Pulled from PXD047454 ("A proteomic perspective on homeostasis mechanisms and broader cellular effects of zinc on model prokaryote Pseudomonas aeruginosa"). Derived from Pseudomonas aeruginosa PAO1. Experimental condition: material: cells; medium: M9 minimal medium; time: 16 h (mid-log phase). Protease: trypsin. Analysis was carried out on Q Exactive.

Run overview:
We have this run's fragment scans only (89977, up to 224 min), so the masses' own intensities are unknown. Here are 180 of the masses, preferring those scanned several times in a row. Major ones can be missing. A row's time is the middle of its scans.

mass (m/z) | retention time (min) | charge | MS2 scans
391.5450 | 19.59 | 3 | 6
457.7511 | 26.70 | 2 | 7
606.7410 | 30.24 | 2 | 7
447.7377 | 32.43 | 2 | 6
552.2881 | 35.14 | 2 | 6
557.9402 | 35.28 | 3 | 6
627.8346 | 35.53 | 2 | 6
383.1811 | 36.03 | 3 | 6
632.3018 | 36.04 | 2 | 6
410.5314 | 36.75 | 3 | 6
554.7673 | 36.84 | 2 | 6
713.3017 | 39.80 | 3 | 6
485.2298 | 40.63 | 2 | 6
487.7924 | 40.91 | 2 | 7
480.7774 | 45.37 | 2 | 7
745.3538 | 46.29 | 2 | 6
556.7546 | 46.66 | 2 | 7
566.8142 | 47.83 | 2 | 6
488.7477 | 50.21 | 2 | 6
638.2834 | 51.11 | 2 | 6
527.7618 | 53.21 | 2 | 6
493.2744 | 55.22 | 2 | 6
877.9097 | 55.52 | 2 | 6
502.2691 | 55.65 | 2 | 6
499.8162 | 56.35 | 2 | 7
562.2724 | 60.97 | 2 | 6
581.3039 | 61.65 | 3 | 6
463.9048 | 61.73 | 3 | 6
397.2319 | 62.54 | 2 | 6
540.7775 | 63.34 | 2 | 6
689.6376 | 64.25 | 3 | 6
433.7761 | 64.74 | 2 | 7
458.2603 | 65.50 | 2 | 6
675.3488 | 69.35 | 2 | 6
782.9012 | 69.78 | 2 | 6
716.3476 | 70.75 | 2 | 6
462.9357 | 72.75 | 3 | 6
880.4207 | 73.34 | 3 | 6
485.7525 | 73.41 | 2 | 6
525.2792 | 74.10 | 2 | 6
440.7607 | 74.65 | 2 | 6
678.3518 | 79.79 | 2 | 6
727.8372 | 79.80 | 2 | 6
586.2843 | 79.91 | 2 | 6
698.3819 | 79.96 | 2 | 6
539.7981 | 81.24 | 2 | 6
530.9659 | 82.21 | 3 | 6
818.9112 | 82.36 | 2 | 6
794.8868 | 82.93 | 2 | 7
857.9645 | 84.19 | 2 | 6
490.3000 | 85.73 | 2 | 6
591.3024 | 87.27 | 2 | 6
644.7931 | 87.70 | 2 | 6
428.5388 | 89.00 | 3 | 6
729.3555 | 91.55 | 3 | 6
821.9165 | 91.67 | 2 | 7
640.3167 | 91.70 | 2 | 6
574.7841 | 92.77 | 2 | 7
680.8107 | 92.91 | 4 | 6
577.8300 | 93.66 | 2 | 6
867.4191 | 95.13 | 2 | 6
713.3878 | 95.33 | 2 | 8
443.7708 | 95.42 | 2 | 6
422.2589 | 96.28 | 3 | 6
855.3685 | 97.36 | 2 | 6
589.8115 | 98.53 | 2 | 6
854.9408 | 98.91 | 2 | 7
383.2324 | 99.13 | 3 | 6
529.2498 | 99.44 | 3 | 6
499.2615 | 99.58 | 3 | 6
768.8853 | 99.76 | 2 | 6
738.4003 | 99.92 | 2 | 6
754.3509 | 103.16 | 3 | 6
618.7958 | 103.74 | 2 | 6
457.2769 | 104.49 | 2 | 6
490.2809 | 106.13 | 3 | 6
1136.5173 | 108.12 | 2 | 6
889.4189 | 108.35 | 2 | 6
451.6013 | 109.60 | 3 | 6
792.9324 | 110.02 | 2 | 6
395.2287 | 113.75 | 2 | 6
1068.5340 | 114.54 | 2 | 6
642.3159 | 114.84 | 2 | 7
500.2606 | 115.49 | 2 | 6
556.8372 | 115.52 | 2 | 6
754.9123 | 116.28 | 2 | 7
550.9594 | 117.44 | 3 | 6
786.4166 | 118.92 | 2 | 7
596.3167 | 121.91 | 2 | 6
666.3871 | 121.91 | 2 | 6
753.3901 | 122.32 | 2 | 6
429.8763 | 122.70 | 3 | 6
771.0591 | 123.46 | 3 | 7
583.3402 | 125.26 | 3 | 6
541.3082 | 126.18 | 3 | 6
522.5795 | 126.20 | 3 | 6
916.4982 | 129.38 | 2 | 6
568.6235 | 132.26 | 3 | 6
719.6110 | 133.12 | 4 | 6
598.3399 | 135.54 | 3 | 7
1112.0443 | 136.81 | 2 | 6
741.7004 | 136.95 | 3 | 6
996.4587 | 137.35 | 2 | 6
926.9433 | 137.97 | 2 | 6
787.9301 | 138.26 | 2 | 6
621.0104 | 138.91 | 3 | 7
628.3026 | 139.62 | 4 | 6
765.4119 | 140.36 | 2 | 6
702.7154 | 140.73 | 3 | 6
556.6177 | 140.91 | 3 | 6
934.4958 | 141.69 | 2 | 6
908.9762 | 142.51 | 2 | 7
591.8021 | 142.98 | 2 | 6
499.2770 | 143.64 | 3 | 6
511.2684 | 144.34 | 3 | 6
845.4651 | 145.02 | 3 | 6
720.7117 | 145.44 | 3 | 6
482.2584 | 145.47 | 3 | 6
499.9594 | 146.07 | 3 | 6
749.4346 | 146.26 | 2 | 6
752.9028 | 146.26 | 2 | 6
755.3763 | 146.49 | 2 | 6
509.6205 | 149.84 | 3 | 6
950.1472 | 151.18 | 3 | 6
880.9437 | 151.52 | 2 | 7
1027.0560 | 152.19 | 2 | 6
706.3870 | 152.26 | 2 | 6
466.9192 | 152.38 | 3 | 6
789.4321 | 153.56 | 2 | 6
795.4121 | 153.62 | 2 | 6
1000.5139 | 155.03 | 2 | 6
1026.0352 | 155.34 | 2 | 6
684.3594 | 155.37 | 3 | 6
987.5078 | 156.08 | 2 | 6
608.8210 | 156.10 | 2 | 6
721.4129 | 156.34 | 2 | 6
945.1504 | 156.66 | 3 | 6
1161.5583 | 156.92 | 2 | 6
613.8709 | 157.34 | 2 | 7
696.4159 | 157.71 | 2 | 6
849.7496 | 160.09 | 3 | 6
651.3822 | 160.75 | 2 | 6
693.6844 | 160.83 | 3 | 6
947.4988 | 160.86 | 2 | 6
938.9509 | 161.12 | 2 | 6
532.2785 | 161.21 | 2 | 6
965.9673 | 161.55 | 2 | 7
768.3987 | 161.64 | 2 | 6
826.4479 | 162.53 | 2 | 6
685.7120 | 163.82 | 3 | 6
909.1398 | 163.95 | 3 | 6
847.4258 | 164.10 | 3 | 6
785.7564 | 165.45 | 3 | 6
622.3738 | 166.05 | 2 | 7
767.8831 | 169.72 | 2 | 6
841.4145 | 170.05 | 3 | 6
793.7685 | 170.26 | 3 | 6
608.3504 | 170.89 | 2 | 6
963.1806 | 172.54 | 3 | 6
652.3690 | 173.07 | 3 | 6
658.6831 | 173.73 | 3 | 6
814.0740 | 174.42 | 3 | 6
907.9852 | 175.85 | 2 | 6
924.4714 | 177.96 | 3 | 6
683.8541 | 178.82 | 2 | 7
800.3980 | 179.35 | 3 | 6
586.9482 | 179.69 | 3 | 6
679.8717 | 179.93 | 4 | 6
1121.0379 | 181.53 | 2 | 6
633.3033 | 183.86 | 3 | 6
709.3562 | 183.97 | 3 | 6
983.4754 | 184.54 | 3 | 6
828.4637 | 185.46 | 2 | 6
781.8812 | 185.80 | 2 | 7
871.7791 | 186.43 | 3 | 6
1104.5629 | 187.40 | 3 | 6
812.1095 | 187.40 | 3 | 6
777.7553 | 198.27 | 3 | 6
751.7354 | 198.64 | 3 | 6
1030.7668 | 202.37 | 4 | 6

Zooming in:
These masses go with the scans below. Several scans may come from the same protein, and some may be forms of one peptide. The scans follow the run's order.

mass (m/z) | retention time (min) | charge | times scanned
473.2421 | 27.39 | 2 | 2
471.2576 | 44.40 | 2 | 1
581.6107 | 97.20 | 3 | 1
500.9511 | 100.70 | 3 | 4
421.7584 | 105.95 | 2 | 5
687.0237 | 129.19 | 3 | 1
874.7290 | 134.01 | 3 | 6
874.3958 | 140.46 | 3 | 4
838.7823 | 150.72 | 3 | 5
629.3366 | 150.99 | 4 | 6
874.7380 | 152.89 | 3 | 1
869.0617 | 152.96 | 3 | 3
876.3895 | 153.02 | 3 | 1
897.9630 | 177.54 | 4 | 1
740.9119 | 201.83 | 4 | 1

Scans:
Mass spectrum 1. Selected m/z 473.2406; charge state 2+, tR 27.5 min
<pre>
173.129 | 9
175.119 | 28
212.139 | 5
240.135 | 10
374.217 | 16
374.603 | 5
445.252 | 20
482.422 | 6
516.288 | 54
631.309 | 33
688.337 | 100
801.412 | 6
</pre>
Peptide: GSLGDAAAQR
Estimated confidence: very high, 99%
Fragment matches: 688.337 is y7+; 516.288 is y5+; 631.309 is y6+; 175.119 is y1+; 445.252 is y4+; 374.217 is y3+; 240.135 is b3-H2O+; 801.412 is y8+

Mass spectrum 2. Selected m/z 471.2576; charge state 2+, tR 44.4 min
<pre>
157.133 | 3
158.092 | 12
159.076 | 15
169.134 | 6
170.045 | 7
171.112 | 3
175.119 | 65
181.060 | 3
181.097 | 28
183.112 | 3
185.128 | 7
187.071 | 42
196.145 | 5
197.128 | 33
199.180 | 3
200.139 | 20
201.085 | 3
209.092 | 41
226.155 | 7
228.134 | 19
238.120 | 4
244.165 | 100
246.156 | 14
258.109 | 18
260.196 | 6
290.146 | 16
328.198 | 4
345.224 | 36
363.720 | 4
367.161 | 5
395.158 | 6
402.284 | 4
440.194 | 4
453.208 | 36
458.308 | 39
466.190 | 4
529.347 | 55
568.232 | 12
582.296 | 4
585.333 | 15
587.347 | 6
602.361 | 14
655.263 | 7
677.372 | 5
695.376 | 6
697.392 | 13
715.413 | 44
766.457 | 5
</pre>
Peptide: EPGEAIVAR
Estimated confidence: very high, 99%
Fragment matches: 175.119 is y1+; 529.347 is y5+; 715.413 is y7+; 187.071 is internal GE; 209.092 is b2-H2O+; 458.308 is y4+; 345.224 is y3+; 258.109 is internal GEA; 159.076 is internal GE-CO; 246.156 is y2+; 697.392 is y7-H2O+; 158.092 is y1-NH3+; 185.128 is internal AI; 395.158 is b4-H2O+; 466.190 is b5-H2O+; 328.198 is y3-NH3+; 157.133 is internal AI-CO; 201.085 is internal EA; 171.112 is internal VA

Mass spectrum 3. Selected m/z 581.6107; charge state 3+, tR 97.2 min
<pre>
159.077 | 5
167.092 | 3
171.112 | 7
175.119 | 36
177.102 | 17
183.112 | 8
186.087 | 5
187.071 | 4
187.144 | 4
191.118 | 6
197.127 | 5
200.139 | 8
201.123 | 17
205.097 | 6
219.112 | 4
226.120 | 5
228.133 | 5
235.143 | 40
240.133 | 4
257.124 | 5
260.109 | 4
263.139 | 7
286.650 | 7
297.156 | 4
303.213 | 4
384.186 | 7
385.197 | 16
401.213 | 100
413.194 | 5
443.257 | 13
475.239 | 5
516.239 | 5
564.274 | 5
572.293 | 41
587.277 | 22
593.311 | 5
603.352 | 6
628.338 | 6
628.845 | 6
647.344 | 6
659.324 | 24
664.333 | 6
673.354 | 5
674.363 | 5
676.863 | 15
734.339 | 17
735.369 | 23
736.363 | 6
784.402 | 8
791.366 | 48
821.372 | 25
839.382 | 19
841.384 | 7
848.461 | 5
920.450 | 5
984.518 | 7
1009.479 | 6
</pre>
Peptide: AFGHPGAGGSIGFADPER
Estimated confidence: very high, 99%
Fragment matches: 401.213 is y3+; 791.366 is y7+; 175.119 is y1+; 821.372 is b10-H2O+; 587.277 is y5+; 839.382 is b10+; 201.123 is internal SI; 177.102 is internal FG-CO; 734.339 is y6+; 385.197 is a4+; 183.112 is internal SI-H2O; 384.186 is y3-NH3+; 171.112 is internal IG; 205.097 is internal FG; 191.118 is a2+; 1009.479 is b12+; 516.239 is y4+; 186.087 is internal GAG; 226.120 is internal PGA; 159.077 is internal AD-CO; 413.194 is b4+; 219.112 is b2+; 187.071 is internal AD

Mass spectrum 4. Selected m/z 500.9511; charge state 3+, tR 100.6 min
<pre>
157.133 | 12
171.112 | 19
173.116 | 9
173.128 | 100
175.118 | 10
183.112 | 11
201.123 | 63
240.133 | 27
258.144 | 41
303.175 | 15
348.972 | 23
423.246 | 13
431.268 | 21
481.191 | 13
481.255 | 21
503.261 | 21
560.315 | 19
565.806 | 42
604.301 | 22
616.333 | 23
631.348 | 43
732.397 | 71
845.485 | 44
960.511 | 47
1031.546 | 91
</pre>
Peptide: LGVTVADLTAEQRK
Estimated confidence: very high, 99%
Fragment matches: 173.128 is internal VT-CO; 1031.546 is y9+; 732.397 is y6+; 201.123 is internal VT; 960.511 is y8+; 845.485 is y7+; 631.348 is y5+; 565.806 is y10++; 258.144 is internal GVT; 240.133 is internal GVT-H2O; 616.333 is y11++; 431.268 is y3+; 560.315 is y4+; 171.112 is b2+; 423.246 is y7++; 183.112 is internal VT-H2O

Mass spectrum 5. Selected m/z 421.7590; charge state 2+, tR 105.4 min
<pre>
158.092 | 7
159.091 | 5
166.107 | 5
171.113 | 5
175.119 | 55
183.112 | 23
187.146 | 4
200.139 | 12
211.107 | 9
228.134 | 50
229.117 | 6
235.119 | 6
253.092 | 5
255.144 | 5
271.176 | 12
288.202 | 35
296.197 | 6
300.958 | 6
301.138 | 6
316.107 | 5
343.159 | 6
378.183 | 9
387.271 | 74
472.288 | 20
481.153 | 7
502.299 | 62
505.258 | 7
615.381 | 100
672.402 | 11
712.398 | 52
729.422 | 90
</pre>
Peptide: INLDVIR
Estimated confidence: very high, 99%
Fragment matches: 615.381 is y5+; 729.422 is y6+; 387.271 is y3+; 502.299 is y4+; 175.119 is y1+; 712.398 is y6-NH3+; 228.134 is b2+; 288.202 is y2+; 200.139 is a2+; 271.176 is y2-NH3+; 211.107 is b2-NH3+; 158.092 is y1-NH3+; 343.159 is internal NLD; 229.117 is internal LD

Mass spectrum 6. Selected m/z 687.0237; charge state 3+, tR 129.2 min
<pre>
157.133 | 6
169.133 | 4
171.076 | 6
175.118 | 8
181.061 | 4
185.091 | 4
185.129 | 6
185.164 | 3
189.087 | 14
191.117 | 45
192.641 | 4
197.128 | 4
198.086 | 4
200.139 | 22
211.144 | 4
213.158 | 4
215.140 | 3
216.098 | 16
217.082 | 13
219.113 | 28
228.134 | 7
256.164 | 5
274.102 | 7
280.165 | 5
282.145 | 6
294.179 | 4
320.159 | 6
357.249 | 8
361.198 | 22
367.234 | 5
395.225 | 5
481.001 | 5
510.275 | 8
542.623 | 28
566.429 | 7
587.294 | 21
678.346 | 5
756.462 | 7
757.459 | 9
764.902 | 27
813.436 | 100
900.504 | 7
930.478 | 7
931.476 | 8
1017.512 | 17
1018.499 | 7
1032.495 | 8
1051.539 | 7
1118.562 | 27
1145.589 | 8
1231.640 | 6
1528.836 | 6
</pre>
Peptide: AFTNPPSILTSTNKPEWR
Estimated confidence: very high, 99%
Fragment matches: 813.436 is y14++; 191.117 is a2+; 219.113 is b2+; 764.902 is y13++; 1118.562 is y9+; 361.198 is y2+; 587.294 is y4+; 1017.512 is y8+; 216.098 is internal TN; 189.087 is internal TS; 175.118 is y1+; 931.476 is y7+ M+1; 930.478 is y7+; 320.159 is b3+; 282.145 is internal PPS; 1231.640 is y10+; 171.076 is internal TS-H2O; 197.128 is internal LT-H2O; 198.086 is internal TN-H2O; 185.091 is internal PS; 215.140 is internal LT

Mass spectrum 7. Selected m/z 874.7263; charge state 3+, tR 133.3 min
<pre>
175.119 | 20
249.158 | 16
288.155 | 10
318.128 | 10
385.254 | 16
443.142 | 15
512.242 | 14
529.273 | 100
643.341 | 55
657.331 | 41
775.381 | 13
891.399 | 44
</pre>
Peptide: SLSMAVGSLPDDDEEIASM[Oxidation]GAPGAER with an M+1 precursor
Estimated confidence: low, 60%
Fragment matches: 529.273 is y5+; 891.399 is y9+; 657.331 is y7+; 175.119 is y1+; 443.142 is internal PDDD; 512.242 is y5-NH3+; 288.155 is b3+

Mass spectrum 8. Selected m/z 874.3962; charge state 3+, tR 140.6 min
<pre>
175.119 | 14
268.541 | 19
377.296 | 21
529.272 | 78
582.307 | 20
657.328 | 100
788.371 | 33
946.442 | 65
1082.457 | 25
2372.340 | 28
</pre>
Peptide: SLSM[Oxidation]AVGSLPDDDEEIASMGAPGAER
Estimated confidence: low, 60%
Fragment matches: 657.328 is y7+; 529.272 is y5+; 946.442 is y10+; 788.371 is y8+; 175.119 is y1+

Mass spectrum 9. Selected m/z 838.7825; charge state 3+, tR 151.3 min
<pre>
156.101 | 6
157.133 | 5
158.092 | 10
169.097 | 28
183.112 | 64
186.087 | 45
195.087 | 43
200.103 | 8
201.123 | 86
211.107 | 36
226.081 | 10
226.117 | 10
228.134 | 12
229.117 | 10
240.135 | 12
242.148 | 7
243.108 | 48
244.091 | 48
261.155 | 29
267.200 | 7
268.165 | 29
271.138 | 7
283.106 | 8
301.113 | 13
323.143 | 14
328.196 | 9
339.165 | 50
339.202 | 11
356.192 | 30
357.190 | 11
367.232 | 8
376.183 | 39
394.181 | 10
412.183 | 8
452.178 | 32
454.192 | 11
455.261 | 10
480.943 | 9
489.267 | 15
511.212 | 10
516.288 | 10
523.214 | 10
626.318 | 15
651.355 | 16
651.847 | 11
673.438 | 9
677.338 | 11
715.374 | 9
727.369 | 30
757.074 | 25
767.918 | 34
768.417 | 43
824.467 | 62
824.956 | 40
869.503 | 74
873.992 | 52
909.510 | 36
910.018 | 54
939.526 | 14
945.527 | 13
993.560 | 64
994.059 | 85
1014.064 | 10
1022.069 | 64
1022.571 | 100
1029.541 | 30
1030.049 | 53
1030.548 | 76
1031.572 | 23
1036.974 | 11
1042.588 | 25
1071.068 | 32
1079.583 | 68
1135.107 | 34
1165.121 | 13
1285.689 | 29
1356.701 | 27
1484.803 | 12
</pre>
Peptide: EVQDGPAAVIGLRPGDVITHLDNK
Estimated confidence: very high, 99%
Fragment matches: 1022.571 is y20++ M+1; 201.123 is a2+; 994.059 is y19++ M+1; 1079.583 is y21++; 1022.069 is y20++; 993.560 is y19++; 824.467 is y15++; 910.018 is y17++ M+1; 873.992 is y16++; 339.165 is b3-H2O+; 768.417 is y14++ M+1; 376.183 is y3+; 211.107 is b2-H2O+; 909.510 is y17++; 767.918 is y14++; 1135.107 is y22-NH3++; 1071.068 is y21-NH3++; 727.369 is y6+; 261.155 is y2+; 626.318 is y5+; 489.267 is y4+; 939.526 is y8+; 301.113 is internal QDG; 240.135 is internal PAA; 339.202 is internal PAAV; 454.192 is b4-H2O+; 229.117 is b2+; 511.212 is b5-H2O+; 226.117 is internal GPA; 242.148 is internal AAV

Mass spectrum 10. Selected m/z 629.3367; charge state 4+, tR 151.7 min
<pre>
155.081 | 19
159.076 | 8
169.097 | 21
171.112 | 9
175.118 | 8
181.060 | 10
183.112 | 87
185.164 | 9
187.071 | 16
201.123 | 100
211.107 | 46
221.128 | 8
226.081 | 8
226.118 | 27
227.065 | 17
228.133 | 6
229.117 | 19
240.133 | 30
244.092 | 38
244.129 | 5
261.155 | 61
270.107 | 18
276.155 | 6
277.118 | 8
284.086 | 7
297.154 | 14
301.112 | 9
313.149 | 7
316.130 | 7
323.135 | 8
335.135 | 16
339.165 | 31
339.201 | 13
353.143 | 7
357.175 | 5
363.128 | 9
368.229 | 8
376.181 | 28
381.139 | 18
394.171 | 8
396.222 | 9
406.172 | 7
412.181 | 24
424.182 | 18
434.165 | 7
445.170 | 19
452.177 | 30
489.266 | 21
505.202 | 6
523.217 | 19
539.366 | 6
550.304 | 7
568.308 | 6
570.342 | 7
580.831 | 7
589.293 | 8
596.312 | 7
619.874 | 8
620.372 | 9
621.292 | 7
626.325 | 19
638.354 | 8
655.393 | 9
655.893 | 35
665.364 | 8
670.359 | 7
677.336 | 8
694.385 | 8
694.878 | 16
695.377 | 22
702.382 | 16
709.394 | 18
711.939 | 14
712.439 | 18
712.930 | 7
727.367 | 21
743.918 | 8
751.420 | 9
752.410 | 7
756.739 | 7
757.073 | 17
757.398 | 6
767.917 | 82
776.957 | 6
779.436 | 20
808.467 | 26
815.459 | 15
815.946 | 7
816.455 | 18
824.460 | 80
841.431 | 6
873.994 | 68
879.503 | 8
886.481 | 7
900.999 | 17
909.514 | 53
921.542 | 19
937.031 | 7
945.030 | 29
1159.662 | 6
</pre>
Same neutral mass as scan 9, at another charge and at about the same time. The peaks in common include that scan's y3+, y4+, y5+, y6+, y14++, y15++, y16++ and y17++.
Peptide: EVQDGPAAVIGLRPGDVITHLDNK
Estimated confidence: very high, 99%
Fragment matches: 201.123 is a2+; 767.917 is y14++; 824.460 is y15++; 873.994 is y16++; 261.155 is y2+; 909.514 is y17++; 211.107 is b2-H2O+; 244.092 is internal QD; 339.165 is b3-H2O+; 240.133 is internal PAA; 945.030 is y18++; 376.181 is y3+; 226.118 is internal GPA; 727.367 is y6+; 169.097 is internal PA; 489.266 is y4+; 155.081 is internal GP; 229.117 is b2+; 626.325 is y5+; 270.107 is internal DGP; 900.999 is y17-NH3++; 702.382 is b14++; 815.459 is y15-H2O++; 297.154 is internal GPAA; 339.201 is internal PAAV; 171.112 is internal AV; 301.112 is internal QDG; 815.946 is y15-NH3++; 228.133 is internal VQ; 357.175 is b3+; 244.129 is y2-NH3+

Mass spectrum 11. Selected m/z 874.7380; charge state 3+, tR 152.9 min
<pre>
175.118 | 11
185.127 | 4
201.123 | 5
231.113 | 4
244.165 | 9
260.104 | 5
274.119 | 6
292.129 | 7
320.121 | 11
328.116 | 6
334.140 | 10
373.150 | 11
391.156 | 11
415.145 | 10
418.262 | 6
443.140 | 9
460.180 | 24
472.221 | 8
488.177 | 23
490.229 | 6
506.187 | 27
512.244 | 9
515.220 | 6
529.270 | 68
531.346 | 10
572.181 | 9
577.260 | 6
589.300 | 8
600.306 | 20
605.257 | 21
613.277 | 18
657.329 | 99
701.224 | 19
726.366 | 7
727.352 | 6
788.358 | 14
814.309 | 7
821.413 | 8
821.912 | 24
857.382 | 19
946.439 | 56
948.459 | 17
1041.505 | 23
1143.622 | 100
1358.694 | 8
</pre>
Peptide: SLSMAVGSLP[Oxidation]DDDEEIASMGAPGAER with an M+1 precursor
Estimated confidence: low, 50%
Next best: SLSM[Oxidation]AVGSLPDDDEEIASMGAPGAER with an M+1 precursor, very low, 30%; SLSMAVGSLPDDDEEIASM[Oxidation]GAPGAER with an M+1 precursor, very low, 5%
Same sequence; the site is what is uncertain.
Fragment matches, taking the likeliest candidate: 657.329 is y7+; 529.270 is y5+; 946.439 is y10+; 1041.505 is y11-H2O+; 600.306 is y6+; 857.382 is y9-H2O+; 788.358 is y8+; 175.118 is y1+; 512.244 is y5-NH3+; 589.300 is b6+; 472.221 is b5-H2O+; 490.229 is b5+; 201.123 is b2+; 260.104 is internal MGA; 185.127 is internal IA

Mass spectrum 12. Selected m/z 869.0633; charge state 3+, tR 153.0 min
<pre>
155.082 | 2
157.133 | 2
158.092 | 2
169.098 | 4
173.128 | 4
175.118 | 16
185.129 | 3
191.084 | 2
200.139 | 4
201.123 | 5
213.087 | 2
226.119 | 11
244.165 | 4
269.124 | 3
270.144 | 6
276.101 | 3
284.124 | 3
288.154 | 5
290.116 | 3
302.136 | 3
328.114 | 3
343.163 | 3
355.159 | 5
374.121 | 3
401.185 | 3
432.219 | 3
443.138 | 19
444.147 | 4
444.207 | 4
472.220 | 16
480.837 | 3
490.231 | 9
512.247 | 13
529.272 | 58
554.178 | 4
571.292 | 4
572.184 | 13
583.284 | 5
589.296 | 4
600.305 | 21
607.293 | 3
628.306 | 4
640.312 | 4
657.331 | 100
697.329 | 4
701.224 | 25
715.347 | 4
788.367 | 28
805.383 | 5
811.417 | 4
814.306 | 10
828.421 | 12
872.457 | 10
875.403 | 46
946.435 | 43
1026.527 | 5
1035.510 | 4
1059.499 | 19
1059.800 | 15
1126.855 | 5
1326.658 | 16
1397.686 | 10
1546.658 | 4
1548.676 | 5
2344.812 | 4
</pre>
Peptide: SLSMAVGSLPDDDEEIASMGAPGAER
Estimated confidence: very high, 99%
Fragment matches: 657.331 is y7+; 529.272 is y5+; 875.403 is y9+; 946.435 is y10+; 788.367 is y8+; 701.224 is internal PDDDEE; 600.305 is y6+; 443.138 is internal PDDD; 175.118 is y1+; 472.220 is b5-H2O+; 512.247 is y5-NH3+; 572.184 is internal PDDDE; 828.421 is b9-H2O+; 226.119 is internal GAP; 490.231 is b5+; 270.144 is b3-H2O+; 201.123 is b2+; 288.154 is b3+; 355.159 is internal PGAE; 583.284 is y6-NH3+; 628.306 is b7-H2O+; 589.296 is b6+; 1546.658 is b15+; 715.347 is b8-H2O+; 571.292 is b6-H2O+; 640.312 is y7-NH3+; 173.128 is a2+; 169.098 is internal AP; 328.114 is internal PDD; 185.129 is internal IA; 290.116 is internal SMA; 401.185 is b4-H2O+; 374.121 is internal DEE; 432.219 is y4+; 276.101 is internal SMG; 213.087 is internal PD; 158.092 is y1-NH3+; 157.133 is internal IA-CO; 155.082 is internal PG

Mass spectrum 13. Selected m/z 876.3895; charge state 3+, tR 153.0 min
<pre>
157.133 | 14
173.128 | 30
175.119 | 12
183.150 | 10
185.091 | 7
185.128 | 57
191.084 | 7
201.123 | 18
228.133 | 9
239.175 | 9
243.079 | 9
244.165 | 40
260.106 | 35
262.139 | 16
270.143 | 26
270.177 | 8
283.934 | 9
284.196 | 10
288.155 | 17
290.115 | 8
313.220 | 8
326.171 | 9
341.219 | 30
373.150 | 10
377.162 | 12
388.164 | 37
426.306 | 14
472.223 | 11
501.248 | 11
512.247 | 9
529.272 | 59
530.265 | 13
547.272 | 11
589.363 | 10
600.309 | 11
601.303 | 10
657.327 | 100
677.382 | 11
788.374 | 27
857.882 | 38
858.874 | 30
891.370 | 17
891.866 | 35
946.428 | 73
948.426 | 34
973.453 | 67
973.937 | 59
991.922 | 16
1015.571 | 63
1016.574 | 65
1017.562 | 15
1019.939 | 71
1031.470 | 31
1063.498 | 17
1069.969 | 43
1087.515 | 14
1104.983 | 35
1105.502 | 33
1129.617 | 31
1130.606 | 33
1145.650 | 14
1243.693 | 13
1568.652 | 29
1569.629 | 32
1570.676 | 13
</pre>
Compared with scan 12, this peptide measures about 21.98 Da heavier. Shared peaks include that scan's b2+, b3+, y1+, y5+, y6+, y7+, y8+ and y10+. Shifted by that mass: scan 12's b15+ to 1568.652.
Peptide: SLSMAVGSLPDDDEEIASMGAPGAER and a sodium ion in place of a proton (+21.982 Da), position not fixed by the fragments
Estimated confidence: high, 90%
Fragment matches: 657.327 is y7+; 946.428 is y10+; 1019.939 is y20++; 529.272 is y5+; 260.106 is internal MGA; 1104.983 is y22++; 1569.629 is y15+; 173.128 is a2+; 1568.652 is b15+; 788.374 is y8+; 270.143 is b3-H2O+; 201.123 is b2+; 288.155 is b3+; 891.370 is y17++; 530.265 is y11++; 175.119 is y1+; 472.223 is b5-H2O+; 600.309 is y6+; 228.133 is internal AVG; 512.247 is y5-NH3+; 326.171 is internal LPD; 290.115 is internal SMA

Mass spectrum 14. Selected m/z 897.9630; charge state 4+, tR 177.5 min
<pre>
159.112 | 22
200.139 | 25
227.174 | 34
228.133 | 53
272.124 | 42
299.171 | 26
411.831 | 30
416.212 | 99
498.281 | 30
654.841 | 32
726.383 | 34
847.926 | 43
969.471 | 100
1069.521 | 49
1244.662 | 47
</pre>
Peptide: GGLQVGDVILSLNGQSINESADLPHLVGNM[Oxidation]KPGDK
Estimated confidence: low, 60%
Fragment matches: 969.471 is y18++; 416.212 is y4+; 228.133 is b3+; 1069.521 is y20++; 1244.662 is y12-CH4SO+; 847.926 is y16++; 272.124 is internal VGD; 726.383 is b8+; 227.174 is internal IL; 654.841 is y12++; 299.171 is internal GLQ; 200.139 is a3+

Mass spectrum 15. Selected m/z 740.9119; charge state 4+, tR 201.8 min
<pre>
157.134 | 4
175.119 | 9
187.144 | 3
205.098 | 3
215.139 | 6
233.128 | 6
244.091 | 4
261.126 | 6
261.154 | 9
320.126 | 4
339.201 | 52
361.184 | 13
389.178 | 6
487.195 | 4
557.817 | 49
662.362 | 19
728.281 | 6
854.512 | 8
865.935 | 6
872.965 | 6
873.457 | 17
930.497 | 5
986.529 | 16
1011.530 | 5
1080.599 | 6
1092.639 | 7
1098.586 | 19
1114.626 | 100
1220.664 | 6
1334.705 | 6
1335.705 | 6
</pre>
Peptide: unassigned

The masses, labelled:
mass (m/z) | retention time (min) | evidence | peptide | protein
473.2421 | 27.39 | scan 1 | GSLGDAAAQR | Probable esterase (Q9I4S7)
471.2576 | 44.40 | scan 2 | EPGEAIVAR | Probable esterase (Q9I4S7)
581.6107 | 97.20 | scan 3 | AFGHPGAGGSIGFADPER | Probable esterase (Q9I4S7)
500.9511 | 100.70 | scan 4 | LGVTVADLTAEQRK | mucD
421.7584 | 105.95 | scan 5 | INLDVIR | mucD
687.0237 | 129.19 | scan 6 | AFTNPPSILTSTNKPEWR | Probable esterase (Q9I4S7)
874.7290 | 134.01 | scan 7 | SLSMAVGSLPDDDEEIASM[Oxidation]GAPGAER with an M+1 precursor (uncertain) | mucD, if the peptide is right
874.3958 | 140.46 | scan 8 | SLSM[Oxidation]AVGSLPDDDEEIASMGAPGAER (uncertain) | mucD, if the peptide is right
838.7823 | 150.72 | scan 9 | EVQDGPAAVIGLRPGDVITHLDNK | mucD
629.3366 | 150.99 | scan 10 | EVQDGPAAVIGLRPGDVITHLDNK | mucD
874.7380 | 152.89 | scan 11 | SLSMAVGSLP[Oxidation]DDDEEIASMGAPGAER with an M+1 precursor (site uncertain) | mucD
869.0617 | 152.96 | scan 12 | SLSMAVGSLPDDDEEIASMGAPGAER | mucD
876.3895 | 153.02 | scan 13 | SLSMAVGSLPDDDEEIASMGAPGAER and a sodium ion in place of a proton (+21.982 Da), position not fixed by the fragments | mucD
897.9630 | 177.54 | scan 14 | GGLQVGDVILSLNGQSINESADLPHLVGNM[Oxidation]KPGDK (uncertain) | mucD, if the peptide is right
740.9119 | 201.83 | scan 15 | unlabelled | -

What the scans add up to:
- Scans 1, 2, 3 and 6: 4 peptides of Probable esterase (PA1047, Q9I4S7). These scans cover residues 187-195, 224-233, 249-266 and 343-360 of its 392 residues.
- Scans 4, 5, 9, 10, 11, 12 and 13: 4 peptides of Probable periplasmic serine endoprotease DegP-like (mucD, G3XD20). These scans cover residues 344-350, 356-381, 386-399 and 411-434 of its 474 residues. Scans 7, 8 and 14 may belong here too.